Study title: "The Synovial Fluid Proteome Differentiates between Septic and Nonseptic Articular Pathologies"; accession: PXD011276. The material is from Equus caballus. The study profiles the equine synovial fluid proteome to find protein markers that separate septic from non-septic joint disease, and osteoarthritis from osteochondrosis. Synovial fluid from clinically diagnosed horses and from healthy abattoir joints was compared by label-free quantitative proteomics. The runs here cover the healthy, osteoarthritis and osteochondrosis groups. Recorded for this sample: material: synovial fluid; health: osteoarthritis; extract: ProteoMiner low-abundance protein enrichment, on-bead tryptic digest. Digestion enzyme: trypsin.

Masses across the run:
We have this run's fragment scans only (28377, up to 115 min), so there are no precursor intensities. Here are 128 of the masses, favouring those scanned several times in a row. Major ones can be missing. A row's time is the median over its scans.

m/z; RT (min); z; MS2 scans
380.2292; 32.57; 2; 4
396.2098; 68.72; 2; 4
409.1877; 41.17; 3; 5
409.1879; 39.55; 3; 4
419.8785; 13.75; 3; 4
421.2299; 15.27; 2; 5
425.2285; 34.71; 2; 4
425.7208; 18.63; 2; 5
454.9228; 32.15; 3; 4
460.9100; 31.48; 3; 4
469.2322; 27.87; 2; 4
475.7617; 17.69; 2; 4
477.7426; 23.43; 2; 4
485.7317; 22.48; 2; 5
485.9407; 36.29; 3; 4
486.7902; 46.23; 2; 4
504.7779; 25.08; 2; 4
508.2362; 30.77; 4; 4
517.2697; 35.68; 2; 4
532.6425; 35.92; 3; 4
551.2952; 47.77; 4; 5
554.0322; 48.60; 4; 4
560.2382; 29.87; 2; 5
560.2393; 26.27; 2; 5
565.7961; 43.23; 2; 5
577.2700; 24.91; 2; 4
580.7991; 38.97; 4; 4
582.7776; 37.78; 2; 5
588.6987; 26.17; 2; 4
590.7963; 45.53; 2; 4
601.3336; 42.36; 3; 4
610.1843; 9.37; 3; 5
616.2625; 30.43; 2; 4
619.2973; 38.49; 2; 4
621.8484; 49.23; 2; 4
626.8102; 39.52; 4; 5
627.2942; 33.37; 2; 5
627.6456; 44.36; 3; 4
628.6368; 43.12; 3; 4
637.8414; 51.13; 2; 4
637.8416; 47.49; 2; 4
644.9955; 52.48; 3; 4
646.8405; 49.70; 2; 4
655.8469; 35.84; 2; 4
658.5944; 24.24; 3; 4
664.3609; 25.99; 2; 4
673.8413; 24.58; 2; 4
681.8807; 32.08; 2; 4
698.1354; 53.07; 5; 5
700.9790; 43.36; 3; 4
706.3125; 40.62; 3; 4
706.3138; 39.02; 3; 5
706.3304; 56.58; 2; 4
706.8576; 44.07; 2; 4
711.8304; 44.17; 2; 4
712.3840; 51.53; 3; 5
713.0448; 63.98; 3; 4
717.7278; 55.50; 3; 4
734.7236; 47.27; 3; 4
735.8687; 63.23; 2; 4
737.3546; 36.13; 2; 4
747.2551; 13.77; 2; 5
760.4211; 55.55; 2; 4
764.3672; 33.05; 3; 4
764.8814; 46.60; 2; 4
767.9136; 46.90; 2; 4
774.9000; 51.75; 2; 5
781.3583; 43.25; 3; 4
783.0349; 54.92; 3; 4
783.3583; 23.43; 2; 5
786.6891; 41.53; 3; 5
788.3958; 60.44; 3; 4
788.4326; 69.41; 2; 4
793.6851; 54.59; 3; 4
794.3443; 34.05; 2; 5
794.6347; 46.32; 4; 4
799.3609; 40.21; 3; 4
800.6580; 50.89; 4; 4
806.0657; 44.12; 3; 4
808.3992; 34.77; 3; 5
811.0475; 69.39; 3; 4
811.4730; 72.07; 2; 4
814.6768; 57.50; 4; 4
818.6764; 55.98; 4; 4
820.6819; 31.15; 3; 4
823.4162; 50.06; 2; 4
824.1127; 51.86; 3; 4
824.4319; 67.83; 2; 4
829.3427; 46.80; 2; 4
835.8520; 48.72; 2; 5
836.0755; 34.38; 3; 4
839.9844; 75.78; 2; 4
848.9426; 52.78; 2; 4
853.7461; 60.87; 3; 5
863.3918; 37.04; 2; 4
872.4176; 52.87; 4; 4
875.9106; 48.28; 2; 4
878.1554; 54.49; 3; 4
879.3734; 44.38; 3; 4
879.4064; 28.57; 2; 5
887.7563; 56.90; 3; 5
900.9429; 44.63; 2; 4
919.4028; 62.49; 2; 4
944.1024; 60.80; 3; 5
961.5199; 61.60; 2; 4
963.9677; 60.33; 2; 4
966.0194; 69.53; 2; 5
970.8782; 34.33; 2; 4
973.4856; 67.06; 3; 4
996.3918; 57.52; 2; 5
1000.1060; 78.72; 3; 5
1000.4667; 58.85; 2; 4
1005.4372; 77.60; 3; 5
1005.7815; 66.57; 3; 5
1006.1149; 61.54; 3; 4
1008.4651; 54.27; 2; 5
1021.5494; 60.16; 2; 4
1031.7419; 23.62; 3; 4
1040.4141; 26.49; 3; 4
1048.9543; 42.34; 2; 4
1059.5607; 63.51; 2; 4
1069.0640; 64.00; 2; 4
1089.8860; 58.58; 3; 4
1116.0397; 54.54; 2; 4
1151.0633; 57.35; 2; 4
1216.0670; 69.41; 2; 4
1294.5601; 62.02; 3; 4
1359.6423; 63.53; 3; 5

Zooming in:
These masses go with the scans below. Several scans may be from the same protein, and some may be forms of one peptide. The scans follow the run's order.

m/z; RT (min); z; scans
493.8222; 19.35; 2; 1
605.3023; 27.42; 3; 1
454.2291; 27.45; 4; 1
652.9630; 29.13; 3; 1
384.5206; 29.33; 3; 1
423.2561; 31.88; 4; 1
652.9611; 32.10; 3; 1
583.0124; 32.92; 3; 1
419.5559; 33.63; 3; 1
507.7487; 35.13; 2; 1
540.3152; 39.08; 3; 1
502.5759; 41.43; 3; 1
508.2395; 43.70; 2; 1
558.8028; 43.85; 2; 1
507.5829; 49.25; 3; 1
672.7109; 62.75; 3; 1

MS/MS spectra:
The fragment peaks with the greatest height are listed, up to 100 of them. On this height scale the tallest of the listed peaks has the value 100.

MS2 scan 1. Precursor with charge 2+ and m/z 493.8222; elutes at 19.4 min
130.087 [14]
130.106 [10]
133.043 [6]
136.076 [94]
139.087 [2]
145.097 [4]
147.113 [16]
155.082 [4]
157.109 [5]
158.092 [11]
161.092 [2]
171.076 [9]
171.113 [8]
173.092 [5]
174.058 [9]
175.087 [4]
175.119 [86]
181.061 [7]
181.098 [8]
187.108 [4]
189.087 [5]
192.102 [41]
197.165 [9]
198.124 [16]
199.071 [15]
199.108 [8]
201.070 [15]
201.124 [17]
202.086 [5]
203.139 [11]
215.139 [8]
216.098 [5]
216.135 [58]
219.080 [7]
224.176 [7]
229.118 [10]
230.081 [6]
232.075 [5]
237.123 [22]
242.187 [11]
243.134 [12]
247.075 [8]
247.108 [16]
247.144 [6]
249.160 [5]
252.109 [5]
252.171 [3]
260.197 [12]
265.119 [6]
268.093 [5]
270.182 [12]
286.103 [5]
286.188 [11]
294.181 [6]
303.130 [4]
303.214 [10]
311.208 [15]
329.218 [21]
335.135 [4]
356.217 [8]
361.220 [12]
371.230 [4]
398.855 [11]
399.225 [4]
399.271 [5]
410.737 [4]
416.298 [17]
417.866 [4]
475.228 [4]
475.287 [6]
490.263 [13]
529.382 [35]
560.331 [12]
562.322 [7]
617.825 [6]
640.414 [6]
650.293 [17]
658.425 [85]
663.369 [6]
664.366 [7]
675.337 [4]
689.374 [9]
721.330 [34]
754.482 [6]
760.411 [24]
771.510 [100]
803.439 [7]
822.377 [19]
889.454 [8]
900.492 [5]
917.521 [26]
Possible peptides:
  SKIEILKR (firm)
Identified fragments: 157.109 = y1-H2O, 158.092 = y1-NH3, 175.119 = y1, 198.124 = b2-H2O, 199.108 = b2-NH3, 216.135 = b2, 286.188 = y2-NH3, 303.214 = y2, 311.208 = b3-H2O, 329.218 = b3, 356.217 = int IEI, 371.230 = int KIE, 399.271 = y3-NH3, 416.298 = y3, 529.382 = y4, 640.414 = y5-H2O, 658.425 = y5, 754.482 = y6-NH3, 771.510 = y6
Probable second peptide in the scan: YTAC[+57.0215]ESVR/2 at m/z 493.22, with 265.119 = b2, 361.220 = y3, 490.263 = y4, 650.293 = y5, 721.330 = y6, 822.377 = y7

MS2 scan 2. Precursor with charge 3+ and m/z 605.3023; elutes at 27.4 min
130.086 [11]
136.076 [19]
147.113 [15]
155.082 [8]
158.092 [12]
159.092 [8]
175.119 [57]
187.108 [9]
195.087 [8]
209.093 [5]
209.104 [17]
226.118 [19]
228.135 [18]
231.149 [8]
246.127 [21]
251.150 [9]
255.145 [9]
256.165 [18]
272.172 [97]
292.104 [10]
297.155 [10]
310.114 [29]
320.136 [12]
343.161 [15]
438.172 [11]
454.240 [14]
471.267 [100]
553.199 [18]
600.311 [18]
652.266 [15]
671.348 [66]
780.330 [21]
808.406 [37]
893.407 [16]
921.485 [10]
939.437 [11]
Possible peptides:
  DGHQDVQLLHAEPGAAR (firm)
Identified fragments: 155.082 = int PG, 158.092 = y1-NH3, 175.119 = y1, 195.087 = int GH, 209.104 = int HA, 226.118 = int PGA, 228.135 = int VQ, 251.150 = int LH, 292.104 = b3-H2O, 297.155 = int PGAA, 310.114 = b3, 343.161 = int QDV, 438.172 = b4, 454.240 = y5-NH3, 471.267 = y5, 553.199 = b5, 600.311 = y6, 652.266 = b6, 671.348 = y7, 780.330 = b7, 808.406 = y8, 893.407 = b8, 921.485 = y9

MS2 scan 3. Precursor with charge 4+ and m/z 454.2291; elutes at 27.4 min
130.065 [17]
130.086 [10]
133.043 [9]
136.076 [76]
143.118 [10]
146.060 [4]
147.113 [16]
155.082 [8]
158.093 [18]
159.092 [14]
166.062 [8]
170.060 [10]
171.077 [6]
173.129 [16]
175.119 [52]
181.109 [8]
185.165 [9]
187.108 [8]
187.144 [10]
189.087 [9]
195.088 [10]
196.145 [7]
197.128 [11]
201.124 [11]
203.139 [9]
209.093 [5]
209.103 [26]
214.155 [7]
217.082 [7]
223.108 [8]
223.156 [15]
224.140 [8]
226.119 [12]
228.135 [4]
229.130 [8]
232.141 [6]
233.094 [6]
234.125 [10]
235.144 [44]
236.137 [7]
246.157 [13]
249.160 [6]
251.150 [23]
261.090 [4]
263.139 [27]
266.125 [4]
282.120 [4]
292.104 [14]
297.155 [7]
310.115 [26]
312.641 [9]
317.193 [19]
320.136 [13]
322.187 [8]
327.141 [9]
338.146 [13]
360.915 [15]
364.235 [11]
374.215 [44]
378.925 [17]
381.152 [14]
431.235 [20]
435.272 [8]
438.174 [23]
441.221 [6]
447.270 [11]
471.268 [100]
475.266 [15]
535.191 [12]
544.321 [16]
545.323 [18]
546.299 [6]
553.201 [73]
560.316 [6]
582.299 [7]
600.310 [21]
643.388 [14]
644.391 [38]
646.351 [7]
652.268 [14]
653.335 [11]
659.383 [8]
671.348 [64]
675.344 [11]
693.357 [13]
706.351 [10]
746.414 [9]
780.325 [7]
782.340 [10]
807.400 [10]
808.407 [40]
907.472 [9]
The same neutral mass as scan 2, at another charge and at about the same time. The peaks in common include scan 2's b5, b6, b7, y1, y5, y6, y7 and y8.
Possible peptides:
  DGHQDVQLLHAEPGAAR (firm)
Identified fragments: 158.093 = y1-NH3, 175.119 = y1, 226.119 = int PGA, 229.130 = y2-NH3, 236.137 = y5 2+, 246.157 = y2, 282.120 = a3, 292.104 = b3-H2O, 297.155 = int PGAA, 310.115 = b3, 317.193 = y3, 320.136 = int HAE-H2O, 322.187 = int LHA, 338.146 = int HAE, 364.235 = int LLH, 374.215 = y4, 381.152 = int HQD, 435.272 = int LLHA, 438.174 = b4, 471.268 = y5, 535.191 = b5-H2O, 553.201 = b5, 582.299 = y6-H2O, 600.310 = y6, 652.268 = b6, 653.335 = y7-H2O, 671.348 = y7, 780.325 = b7, 808.407 = y8

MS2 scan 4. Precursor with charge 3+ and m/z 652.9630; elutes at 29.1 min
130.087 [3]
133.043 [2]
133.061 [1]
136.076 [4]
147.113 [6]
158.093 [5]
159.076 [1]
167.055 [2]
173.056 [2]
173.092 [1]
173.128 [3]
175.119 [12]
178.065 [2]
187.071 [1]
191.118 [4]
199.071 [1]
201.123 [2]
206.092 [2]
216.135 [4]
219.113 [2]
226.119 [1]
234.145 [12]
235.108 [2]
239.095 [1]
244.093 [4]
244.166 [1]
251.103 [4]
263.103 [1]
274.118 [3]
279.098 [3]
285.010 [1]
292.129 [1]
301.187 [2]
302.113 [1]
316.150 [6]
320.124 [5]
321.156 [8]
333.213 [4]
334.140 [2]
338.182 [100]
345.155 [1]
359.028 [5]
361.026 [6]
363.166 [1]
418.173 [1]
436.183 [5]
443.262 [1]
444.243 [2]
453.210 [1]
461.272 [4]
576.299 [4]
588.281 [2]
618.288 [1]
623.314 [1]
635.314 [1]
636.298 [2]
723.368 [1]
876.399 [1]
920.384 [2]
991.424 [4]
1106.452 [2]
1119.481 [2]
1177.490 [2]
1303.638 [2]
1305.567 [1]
Possible peptides:
  GDFADAGNRDNTFN[+0.9840]QVSK (good)
Identified fragments: 130.087 = y1-NH3, 147.113 = y1, 173.056 = b2, 216.135 = y2-H2O, 234.145 = y2, 292.129 = a3, 302.113 = b3-H2O, 320.124 = b3, 333.213 = y3, 443.262 = y4-H2O, 444.243 = y4-NH3, 461.272 = y4, 576.299 = y5, 723.368 = y6

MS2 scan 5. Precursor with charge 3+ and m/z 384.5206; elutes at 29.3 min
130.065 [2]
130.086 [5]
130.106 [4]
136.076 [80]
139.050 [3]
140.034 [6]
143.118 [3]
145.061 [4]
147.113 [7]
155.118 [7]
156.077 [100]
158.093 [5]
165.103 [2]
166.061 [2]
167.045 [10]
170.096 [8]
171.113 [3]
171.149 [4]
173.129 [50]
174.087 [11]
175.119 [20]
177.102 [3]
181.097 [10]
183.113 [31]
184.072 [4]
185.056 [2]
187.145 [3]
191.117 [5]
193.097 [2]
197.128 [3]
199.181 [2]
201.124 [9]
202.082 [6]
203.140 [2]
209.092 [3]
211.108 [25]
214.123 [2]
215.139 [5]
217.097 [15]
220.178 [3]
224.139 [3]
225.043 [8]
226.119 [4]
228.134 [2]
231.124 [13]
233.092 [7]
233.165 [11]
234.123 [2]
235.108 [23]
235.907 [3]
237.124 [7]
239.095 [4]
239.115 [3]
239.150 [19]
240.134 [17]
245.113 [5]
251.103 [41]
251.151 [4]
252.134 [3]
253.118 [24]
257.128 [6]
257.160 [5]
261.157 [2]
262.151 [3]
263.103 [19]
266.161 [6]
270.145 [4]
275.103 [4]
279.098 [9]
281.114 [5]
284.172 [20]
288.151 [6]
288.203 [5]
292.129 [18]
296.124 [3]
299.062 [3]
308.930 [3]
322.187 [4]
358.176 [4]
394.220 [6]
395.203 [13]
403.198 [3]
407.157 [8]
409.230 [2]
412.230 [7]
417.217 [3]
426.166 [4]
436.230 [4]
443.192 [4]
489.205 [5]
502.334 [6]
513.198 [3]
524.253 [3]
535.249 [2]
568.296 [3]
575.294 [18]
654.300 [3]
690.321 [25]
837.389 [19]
Possible peptides:
  NSLFDYQKH (firm)
Identified fragments: 136.076 = Imm-Y, 156.077 = y1, 174.087 = a2, 184.072 = b2-H2O, 185.056 = b2-NH3, 202.082 = b2, 266.161 = y2-H2O, 284.172 = y2, 288.151 = y4 2+, 394.220 = y3-H2O, 395.203 = y3-NH3, 407.157 = int DYQ, 412.230 = y3, 426.166 = int FDY, 535.249 = int DYQK, 575.294 = y4, 690.321 = y5, 837.389 = y6

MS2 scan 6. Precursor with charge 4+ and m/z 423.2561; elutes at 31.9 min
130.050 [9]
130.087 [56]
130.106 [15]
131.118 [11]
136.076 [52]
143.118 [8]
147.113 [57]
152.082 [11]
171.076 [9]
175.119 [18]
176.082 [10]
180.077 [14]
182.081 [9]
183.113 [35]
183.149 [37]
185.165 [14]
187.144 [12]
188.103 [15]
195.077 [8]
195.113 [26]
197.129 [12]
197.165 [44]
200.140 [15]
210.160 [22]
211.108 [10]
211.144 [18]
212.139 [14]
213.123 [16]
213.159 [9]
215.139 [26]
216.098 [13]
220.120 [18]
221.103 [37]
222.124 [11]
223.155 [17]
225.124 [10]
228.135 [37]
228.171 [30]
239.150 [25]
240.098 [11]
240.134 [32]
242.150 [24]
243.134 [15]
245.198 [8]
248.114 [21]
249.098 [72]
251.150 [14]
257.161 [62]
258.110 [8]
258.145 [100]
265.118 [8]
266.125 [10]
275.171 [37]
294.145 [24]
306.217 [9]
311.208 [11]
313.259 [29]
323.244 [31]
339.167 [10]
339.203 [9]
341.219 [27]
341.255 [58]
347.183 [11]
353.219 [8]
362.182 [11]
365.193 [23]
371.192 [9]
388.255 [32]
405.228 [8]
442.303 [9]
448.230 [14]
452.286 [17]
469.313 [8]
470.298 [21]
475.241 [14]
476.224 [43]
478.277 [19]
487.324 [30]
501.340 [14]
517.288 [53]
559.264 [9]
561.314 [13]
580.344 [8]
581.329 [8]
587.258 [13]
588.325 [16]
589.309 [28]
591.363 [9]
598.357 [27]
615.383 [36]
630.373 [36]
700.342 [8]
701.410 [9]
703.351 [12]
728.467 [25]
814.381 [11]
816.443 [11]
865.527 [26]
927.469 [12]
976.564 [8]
Possible peptides:
  KVIEQVQHINLLQK (firm)
Identified fragments: 130.087 = y1-NH3, 147.113 = y1, 210.160 = b2-H2O, 211.144 = b2-NH3, 228.171 = b2, 257.161 = y2-H2O, 258.145 = y2-NH3, 275.171 = y2, 313.259 = a3, 323.244 = b3-H2O, 341.219 = int INL, 341.255 = b3, 365.193 = int VQH, 371.192 = int IEQ, 388.255 = y3, 442.303 = a4, 452.286 = b4-H2O, 470.298 = b4, 478.277 = int VQHI, 501.340 = y4, 580.344 = b5-H2O, 581.329 = b5-NH3, 598.357 = b5, 615.383 = y5, 728.467 = y6, 865.527 = y7, 976.564 = y8-NH3

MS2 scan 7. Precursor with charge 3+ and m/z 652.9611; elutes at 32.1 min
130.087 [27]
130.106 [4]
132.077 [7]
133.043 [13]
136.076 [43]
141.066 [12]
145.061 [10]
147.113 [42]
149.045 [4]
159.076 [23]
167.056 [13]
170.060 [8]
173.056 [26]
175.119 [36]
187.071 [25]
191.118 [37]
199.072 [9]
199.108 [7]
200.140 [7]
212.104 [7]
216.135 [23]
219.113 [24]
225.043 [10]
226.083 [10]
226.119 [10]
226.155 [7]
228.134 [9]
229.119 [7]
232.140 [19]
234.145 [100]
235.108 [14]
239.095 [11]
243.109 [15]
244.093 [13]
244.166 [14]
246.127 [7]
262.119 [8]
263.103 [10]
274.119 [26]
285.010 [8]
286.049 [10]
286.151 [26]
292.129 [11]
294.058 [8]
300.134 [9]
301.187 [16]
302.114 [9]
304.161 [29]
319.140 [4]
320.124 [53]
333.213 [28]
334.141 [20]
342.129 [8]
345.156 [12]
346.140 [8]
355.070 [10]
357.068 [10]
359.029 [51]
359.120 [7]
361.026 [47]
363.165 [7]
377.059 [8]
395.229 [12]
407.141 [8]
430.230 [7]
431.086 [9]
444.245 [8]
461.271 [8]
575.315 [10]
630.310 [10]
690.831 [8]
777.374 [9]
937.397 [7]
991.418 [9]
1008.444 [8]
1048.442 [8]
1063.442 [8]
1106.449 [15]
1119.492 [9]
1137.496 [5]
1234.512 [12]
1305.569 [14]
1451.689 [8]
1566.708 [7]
Possible peptides:
  GDFADAGNRDN[+0.9840]TFNQVSK (tentative)
  GDFADAGN[+0.9840]RDNTFNQVSK (speculative)
  GDFADAGNRDNTFN[+0.9840]QVSK (speculative)
Identified fragments for the leading candidate: 130.087 = y1-NH3, 145.061 = a2, 147.113 = y1, 173.056 = b2, 216.135 = y2-H2O, 234.145 = y2, 243.109 = int AGN, 244.093 = int DAG, 292.129 = a3, 302.114 = b3-H2O, 320.124 = b3, 333.213 = y3, 334.141 = int DFA, 345.156 = int TFN-H2O, 363.165 = int TFN, 444.245 = y4-NH3, 461.271 = y4, 575.315 = y5, 690.831 = y12 2+, 1451.689 = y13, 1566.708 = y14

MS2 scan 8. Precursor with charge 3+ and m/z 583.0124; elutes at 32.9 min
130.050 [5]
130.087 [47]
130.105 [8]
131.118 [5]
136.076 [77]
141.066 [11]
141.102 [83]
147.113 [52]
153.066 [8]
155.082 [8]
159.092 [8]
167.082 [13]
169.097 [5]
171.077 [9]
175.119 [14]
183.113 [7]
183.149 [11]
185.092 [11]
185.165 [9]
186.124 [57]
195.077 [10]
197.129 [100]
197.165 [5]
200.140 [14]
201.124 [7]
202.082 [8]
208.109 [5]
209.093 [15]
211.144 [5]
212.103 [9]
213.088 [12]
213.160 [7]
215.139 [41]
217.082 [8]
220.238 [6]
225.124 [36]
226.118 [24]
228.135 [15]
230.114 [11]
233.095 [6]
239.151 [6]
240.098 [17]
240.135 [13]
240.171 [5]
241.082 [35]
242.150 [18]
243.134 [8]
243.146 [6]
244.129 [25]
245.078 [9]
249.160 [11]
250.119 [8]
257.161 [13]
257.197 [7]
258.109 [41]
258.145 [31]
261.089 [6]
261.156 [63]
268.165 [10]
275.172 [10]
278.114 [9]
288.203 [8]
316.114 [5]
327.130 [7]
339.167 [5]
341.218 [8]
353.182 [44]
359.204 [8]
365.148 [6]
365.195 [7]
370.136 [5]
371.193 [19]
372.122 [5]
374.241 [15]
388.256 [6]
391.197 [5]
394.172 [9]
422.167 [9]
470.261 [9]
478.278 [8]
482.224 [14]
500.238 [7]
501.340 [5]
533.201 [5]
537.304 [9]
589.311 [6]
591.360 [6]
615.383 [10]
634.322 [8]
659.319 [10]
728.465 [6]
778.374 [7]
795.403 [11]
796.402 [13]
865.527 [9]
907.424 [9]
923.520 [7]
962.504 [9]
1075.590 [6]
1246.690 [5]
Compared with scan 6, this peptide measures about 57.02 Da heavier. Shared peaks include scan 6's y1, y2, y3, y4, y5, y6 and y7.
Possible peptides:
  [+57.0215]-KVIEQVQHINLLQK (fair)
  K[+57.0215]VIEQVQHINLLQK (speculative)
Identified fragments for the leading candidate: 130.087 = y1-NH3, 147.113 = y1, 186.124 = b1, 257.161 = y2-H2O, 257.197 = a2, 258.145 = y2-NH3, 268.165 = b2-NH3, 275.172 = y2, 388.256 = y3, 501.340 = y4, 615.383 = y5, 728.465 = y6, 865.527 = y7, 1246.690 = b10

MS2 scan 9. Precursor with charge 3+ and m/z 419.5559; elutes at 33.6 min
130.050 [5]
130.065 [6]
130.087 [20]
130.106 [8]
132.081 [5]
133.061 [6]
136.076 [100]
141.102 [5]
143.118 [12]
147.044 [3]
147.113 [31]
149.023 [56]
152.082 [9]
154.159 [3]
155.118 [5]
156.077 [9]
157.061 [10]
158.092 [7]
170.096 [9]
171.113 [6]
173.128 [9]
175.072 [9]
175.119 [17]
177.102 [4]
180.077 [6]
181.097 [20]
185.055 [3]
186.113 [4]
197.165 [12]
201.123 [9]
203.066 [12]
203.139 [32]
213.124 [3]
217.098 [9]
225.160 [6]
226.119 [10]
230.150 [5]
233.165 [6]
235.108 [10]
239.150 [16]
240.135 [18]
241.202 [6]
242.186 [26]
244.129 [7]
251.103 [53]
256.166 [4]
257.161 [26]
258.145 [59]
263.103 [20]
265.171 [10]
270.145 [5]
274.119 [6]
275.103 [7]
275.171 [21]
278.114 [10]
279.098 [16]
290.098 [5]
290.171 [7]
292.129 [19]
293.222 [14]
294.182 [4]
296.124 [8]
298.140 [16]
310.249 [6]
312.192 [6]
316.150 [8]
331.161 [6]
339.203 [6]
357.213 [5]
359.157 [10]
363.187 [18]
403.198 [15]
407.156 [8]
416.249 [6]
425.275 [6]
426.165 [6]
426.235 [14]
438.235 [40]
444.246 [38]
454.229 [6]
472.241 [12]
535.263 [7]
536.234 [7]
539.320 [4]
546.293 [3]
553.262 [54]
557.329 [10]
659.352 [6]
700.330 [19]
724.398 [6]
Possible peptides:
  LKN[+0.9840]SLFDYQK (firm)
Identified fragments: 130.087 = y1-NH3, 136.076 = Imm-Y, 147.113 = y1, 225.160 = b2-NH3, 242.186 = b2, 257.161 = y2-H2O, 258.145 = y2-NH3, 275.171 = y2, 298.140 = int N[+0.9840]SL-H2O, 316.150 = int N[+0.9840]SL, 331.161 = int KN[+0.9840]S, 339.203 = b3-H2O, 357.213 = b3, 407.156 = int DYQ, 416.249 = a4, 426.165 = int FDY, 426.235 = b4-H2O, 438.235 = y3, 444.246 = b4, 536.234 = y4-NH3, 539.320 = b5-H2O, 553.262 = y4, 557.329 = b5, 700.330 = y5

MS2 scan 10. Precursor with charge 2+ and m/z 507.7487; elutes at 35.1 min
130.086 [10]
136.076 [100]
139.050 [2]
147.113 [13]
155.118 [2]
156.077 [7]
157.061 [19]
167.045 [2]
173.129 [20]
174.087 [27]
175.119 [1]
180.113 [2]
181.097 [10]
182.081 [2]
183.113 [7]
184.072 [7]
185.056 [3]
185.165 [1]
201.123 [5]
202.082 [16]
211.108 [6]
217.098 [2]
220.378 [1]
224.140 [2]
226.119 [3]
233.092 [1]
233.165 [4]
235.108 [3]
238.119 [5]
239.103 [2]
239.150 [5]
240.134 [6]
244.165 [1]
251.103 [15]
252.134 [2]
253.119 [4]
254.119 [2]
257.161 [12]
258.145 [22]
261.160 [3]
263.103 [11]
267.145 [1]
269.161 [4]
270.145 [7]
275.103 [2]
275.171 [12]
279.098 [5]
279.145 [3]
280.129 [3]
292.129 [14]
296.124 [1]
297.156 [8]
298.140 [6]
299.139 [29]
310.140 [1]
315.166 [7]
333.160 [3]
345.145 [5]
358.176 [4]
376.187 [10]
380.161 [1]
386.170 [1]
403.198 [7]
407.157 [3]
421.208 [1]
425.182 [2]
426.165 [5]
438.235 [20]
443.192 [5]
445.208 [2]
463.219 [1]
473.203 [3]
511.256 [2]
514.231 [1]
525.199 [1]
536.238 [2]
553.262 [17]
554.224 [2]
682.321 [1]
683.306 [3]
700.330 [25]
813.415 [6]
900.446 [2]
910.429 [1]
Against scan 5, this peptide measures about 137.06 Da lighter. Shared peaks include that scan's b2. Moved by the same mass: that scan's y2 to 147.113 (y1 here), y3 to 275.171 (y2 here), y4 to 438.235 (y3 here), y5 to 553.262 (y4 here), y6 to 700.330 (y5 here).
Possible peptides:
  NSLFDYQK (firm)
Identified fragments: 130.086 = y1-NH3, 136.076 = Imm-Y, 147.113 = y1, 173.129 = int SL-CO, 174.087 = a2, 183.113 = int SL-H2O, 184.072 = b2-H2O, 185.056 = b2-NH3, 201.123 = int SL, 202.082 = b2, 233.165 = int LF-CO, 235.108 = int FD-CO, 251.103 = int DY-CO, 257.161 = y2-H2O, 258.145 = y2-NH3, 261.160 = int LF, 263.103 = int FD, 275.171 = y2, 279.098 = int DY, 292.129 = int YQ, 297.156 = b3-H2O, 298.140 = b3-NH3, 315.166 = b3, 376.187 = int LFD, 407.157 = int DYQ, 421.208 = y3-NH3, 426.165 = int FDY, 438.235 = y3, 445.208 = b4-NH3, 463.219 = int SLFD, 536.238 = y4-NH3, 553.262 = y4, 554.224 = int FDYQ, 682.321 = y5-H2O, 683.306 = y5-NH3, 700.330 = y5, 813.415 = y6, 900.446 = y7

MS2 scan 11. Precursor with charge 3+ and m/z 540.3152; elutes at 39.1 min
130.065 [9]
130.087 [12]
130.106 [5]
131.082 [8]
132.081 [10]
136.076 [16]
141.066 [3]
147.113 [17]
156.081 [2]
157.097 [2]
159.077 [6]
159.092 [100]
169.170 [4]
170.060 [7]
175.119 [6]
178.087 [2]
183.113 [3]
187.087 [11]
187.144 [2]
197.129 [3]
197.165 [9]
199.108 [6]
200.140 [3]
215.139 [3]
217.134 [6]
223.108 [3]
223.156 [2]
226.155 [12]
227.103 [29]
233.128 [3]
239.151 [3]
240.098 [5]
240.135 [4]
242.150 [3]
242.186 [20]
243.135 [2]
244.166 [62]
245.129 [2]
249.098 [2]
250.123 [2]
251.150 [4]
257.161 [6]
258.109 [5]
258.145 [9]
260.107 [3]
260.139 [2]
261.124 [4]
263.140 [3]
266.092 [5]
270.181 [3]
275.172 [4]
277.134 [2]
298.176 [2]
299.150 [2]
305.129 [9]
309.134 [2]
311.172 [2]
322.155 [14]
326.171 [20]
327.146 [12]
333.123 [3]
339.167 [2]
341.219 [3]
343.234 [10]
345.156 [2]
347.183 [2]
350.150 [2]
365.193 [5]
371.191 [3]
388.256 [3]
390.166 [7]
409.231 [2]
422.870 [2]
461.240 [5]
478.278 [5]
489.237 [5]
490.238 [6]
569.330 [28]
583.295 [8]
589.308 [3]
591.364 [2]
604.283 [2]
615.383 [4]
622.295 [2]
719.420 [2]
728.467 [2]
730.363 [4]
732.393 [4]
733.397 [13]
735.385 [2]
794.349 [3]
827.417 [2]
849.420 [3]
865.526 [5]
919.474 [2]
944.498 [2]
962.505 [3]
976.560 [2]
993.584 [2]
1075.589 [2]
Possible peptides:
  [+57.0215]-VIEQVQHINLLQK (tentative)
Identified fragments: 130.087 = y1-NH3, 147.113 = y1, 157.097 = b1, 242.186 = a2, 257.161 = y2-H2O, 258.145 = y2-NH3, 270.181 = b2, 275.172 = y2, 388.256 = y3, 615.383 = y5, 728.467 = y6, 865.526 = y7, 976.560 = y8-NH3, 993.584 = y8

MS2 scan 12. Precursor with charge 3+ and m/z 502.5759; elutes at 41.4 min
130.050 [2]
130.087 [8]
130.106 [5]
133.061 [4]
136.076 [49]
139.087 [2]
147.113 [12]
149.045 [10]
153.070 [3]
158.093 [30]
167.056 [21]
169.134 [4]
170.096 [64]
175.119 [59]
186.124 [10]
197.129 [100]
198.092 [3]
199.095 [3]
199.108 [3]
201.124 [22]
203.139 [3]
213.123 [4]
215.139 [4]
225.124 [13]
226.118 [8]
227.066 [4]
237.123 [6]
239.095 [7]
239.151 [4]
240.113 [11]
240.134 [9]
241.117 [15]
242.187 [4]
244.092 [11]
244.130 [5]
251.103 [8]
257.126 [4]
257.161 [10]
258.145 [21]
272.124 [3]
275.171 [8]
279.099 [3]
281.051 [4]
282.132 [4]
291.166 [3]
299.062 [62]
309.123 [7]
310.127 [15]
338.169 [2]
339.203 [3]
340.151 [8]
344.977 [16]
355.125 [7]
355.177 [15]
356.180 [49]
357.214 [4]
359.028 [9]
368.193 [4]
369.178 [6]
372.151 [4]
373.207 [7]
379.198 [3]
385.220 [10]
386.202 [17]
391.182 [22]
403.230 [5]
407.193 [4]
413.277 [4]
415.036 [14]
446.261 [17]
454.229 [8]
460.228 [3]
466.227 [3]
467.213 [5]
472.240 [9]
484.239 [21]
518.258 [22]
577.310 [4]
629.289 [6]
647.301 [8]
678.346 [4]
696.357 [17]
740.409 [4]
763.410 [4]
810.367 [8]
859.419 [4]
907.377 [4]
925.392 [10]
Possible peptides:
  [-17.0265]-QIDLKDYEDQQK (firm)
Identified fragments: 130.087 = y1-NH3, 136.076 = Imm-Y, 147.113 = y1, 197.129 = a2, 225.124 = b2, 257.161 = y2-H2O, 258.145 = y2-NH3, 275.171 = y2, 291.166 = b5 2+, 340.151 = b3, 357.214 = int DLK, 372.151 = int DQQ, 385.220 = y3-H2O, 386.202 = y3-NH3, 403.230 = y3, 407.193 = int KDY, 472.240 = int DLKD, 518.258 = y4, 629.289 = y5-H2O, 647.301 = y5, 678.346 = b6-H2O, 696.357 = b6, 810.367 = y6, 859.419 = b7, 907.377 = y7-H2O, 925.392 = y7

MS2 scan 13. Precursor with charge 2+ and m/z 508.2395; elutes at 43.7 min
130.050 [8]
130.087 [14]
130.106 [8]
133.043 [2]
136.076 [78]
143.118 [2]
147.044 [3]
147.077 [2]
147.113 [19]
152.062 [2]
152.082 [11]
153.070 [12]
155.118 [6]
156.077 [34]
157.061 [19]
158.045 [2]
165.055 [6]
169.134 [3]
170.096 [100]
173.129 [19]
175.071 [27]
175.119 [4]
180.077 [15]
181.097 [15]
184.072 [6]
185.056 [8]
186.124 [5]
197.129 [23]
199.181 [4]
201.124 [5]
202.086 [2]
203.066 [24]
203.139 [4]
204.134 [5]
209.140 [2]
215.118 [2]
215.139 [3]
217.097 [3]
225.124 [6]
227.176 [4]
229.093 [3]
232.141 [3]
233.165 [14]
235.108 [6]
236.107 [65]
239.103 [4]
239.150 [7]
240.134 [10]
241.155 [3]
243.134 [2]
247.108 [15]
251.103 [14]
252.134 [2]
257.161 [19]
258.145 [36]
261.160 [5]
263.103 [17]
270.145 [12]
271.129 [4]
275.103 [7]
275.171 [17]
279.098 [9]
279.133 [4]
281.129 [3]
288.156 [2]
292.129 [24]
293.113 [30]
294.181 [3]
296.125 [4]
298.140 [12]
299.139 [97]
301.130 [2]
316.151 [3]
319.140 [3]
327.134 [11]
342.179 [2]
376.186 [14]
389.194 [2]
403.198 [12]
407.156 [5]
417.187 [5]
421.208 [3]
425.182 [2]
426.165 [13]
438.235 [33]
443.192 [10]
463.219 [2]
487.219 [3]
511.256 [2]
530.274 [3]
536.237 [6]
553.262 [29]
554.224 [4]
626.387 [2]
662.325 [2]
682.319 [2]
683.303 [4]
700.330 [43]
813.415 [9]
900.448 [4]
Compared with scan 10, this peptide measures about 0.98 Da heavier. Recurring here: scan 10's y1, y2, y3, y4, y5, y6 and y7. Moved by the same mass: scan 10's b2 to 203.066, b3 to 316.151.
Possible peptides:
  N[+0.9840]SLFDYQK (firm)
Identified fragments: 130.087 = y1-NH3, 136.076 = Imm-Y, 147.113 = y1, 175.071 = a2, 185.056 = b2-H2O, 203.066 = b2, 257.161 = y2-H2O, 258.145 = y2-NH3, 275.171 = y2, 288.156 = a3, 298.140 = b3-H2O, 316.151 = b3, 376.186 = int LFD, 407.156 = int DYQ, 421.208 = y3-NH3, 426.165 = int FDY, 438.235 = y3, 463.219 = b4, 536.237 = y4-NH3, 553.262 = y4, 554.224 = int FDYQ, 682.319 = y5-H2O, 683.303 = y5-NH3, 700.330 = y5, 813.415 = y6, 900.448 = y7

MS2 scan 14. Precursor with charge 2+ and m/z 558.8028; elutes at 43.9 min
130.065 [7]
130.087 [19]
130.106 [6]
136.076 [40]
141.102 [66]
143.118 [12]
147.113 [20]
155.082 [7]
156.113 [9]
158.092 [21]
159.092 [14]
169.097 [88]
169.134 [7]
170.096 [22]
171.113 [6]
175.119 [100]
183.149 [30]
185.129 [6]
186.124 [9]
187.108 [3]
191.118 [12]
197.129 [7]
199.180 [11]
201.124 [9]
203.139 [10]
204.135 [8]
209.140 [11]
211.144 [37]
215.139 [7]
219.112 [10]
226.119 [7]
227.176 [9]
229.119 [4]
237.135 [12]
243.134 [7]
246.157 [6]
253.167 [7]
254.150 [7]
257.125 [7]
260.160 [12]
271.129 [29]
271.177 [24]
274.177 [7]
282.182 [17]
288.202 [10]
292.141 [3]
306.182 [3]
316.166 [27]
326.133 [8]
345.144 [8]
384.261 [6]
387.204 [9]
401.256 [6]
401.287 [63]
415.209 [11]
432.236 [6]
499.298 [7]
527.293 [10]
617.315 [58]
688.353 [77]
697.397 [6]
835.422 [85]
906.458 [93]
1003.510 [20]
Possible peptides:
  LPAFAGQWAR (firm)
Identified fragments: 141.102 = int PA-CO, 158.092 = y1-NH3, 159.092 = Imm-W, 169.097 = int PA, 175.119 = y1, 183.149 = a2, 191.118 = int AF-CO, 211.144 = b2, 219.112 = int AF, 246.157 = y2, 257.125 = int AGQ, 282.182 = b3, 316.166 = int PAF, 387.204 = int PAFA, 415.209 = y3-NH3, 432.236 = y3, 617.315 = y5, 688.353 = y6, 835.422 = y7, 906.458 = y8, 1003.510 = y9

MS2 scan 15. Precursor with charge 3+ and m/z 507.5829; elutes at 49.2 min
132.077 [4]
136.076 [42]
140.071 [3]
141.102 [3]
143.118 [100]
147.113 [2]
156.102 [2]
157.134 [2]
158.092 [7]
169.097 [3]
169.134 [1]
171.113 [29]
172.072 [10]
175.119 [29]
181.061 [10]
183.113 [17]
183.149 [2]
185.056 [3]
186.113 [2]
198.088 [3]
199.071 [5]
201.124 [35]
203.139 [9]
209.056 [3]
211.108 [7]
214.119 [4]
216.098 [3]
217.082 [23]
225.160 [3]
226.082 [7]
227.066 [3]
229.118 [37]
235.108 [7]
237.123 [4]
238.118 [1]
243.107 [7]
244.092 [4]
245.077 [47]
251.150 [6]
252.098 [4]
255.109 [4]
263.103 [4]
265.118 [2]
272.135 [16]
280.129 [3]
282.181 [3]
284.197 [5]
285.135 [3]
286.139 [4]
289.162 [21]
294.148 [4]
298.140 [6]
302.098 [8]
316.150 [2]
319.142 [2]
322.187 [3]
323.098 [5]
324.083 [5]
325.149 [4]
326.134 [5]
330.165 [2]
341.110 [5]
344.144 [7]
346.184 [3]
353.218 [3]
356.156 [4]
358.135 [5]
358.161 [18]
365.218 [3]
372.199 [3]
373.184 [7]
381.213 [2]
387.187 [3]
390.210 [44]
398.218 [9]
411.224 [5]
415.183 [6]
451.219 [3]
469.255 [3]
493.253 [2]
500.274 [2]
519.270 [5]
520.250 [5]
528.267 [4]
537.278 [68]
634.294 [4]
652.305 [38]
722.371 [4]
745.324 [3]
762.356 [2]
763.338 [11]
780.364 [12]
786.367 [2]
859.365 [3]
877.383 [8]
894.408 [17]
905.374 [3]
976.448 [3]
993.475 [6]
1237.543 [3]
Possible peptides:
  GLIDEVNQDFTNR (firm)
Identified fragments: 143.118 = a2, 158.092 = y1-NH3, 171.113 = b2, 175.119 = y1, 198.088 = int TN-H2O, 201.124 = int ID-CO, 214.119 = int VN, 216.098 = int TN, 217.082 = int DE-CO, 227.066 = int DE-H2O, 229.118 = int ID, 235.108 = int DF-CO, 243.107 = int NQ, 244.092 = int QD, 245.077 = int DE, 263.103 = int DF, 272.135 = y2-NH3, 284.197 = b3, 289.162 = y2, 326.134 = int DEV-H2O, 344.144 = int DEV, 358.135 = int NQD, 358.161 = int IDE, 372.199 = y3-H2O, 373.184 = y3-NH3, 381.213 = b4-H2O, 390.210 = y3, 500.274 = a5, 519.270 = y4-H2O, 520.250 = y4-NH3, 528.267 = b5, 537.278 = y4, 634.294 = y5-H2O, 652.305 = y5, 762.356 = y6-H2O, 763.338 = y6-NH3, 780.364 = y6, 877.383 = y7-NH3, 894.408 = y7, 976.448 = y8-NH3, 993.475 = y8, 1237.543 = y10

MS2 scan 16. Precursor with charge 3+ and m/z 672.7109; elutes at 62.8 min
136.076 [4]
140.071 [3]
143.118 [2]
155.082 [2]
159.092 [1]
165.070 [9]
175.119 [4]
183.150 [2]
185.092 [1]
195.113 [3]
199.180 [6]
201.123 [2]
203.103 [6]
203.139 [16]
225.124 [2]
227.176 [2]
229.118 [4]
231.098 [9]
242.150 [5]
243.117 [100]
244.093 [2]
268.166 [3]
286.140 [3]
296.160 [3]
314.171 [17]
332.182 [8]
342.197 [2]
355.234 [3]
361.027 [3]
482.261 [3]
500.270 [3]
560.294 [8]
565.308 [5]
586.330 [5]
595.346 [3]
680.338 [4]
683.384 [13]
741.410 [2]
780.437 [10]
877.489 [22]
Possible peptides:
  TEVGLLQLLGDPPPPQVSR (good)
Identified fragments: 175.119 = y1, 203.103 = a2, 231.098 = b2, 286.140 = int EVG, 342.197 = y6 2+, 355.234 = int LLQ, 482.261 = b5-H2O, 500.270 = b5, 586.330 = y5, 595.346 = b6-H2O, 683.384 = y6, 741.410 = b7, 780.437 = y7, 877.489 = y8

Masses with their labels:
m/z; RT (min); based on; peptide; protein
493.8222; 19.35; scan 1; SKIEILKR; FGA
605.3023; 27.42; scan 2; DGHQDVQLLHAEPGAAR; COL18A1
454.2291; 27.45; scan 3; DGHQDVQLLHAEPGAAR; COL18A1
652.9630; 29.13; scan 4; GDFADAGNRDNTFN[+0.9840]QVSK; FGA
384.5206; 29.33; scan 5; NSLFDYQKH; FGA
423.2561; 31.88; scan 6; KVIEQVQHINLLQK; FGA
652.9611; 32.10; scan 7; GDFADAGNRDN[+0.9840]TFNQVSK (site uncertain); FGA
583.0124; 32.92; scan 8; [+57.0215]-KVIEQVQHINLLQK (site uncertain); FGA
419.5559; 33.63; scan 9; LKN[+0.9840]SLFDYQK; FGA
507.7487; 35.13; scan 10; NSLFDYQK; FGA
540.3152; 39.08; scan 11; [+57.0215]-VIEQVQHINLLQK (only a guess); FGA, if the peptide is right
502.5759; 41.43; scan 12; [-17.0265]-QIDLKDYEDQQK; FGA
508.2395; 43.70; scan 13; N[+0.9840]SLFDYQK; FGA
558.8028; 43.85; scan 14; LPAFAGQWAR; COL18A1
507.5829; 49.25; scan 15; GLIDEVNQDFTNR; FGA
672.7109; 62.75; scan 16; TEVGLLQLLGDPPPPQVSR; COL18A1

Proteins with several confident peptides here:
- Scans 1, 4, 5, 6, 7, 8, 9, 10, 12, 13 and 15: 8 peptides of Fibrinogen alpha chain (FGA, A0A3Q2HTG2). These scans cover residues 69-81, 85-95, 112-129, 133-154 and 188-199 of its 733 residues. Scan 11 may belong here too.
- Scans 2, 3, 14 and 16: 3 peptides of Collagen alpha-1(XVIII) chain (COL18A1, F6XNR9). These scans cover residues 464-482, 554-570 and 579-588 of its 1753 residues.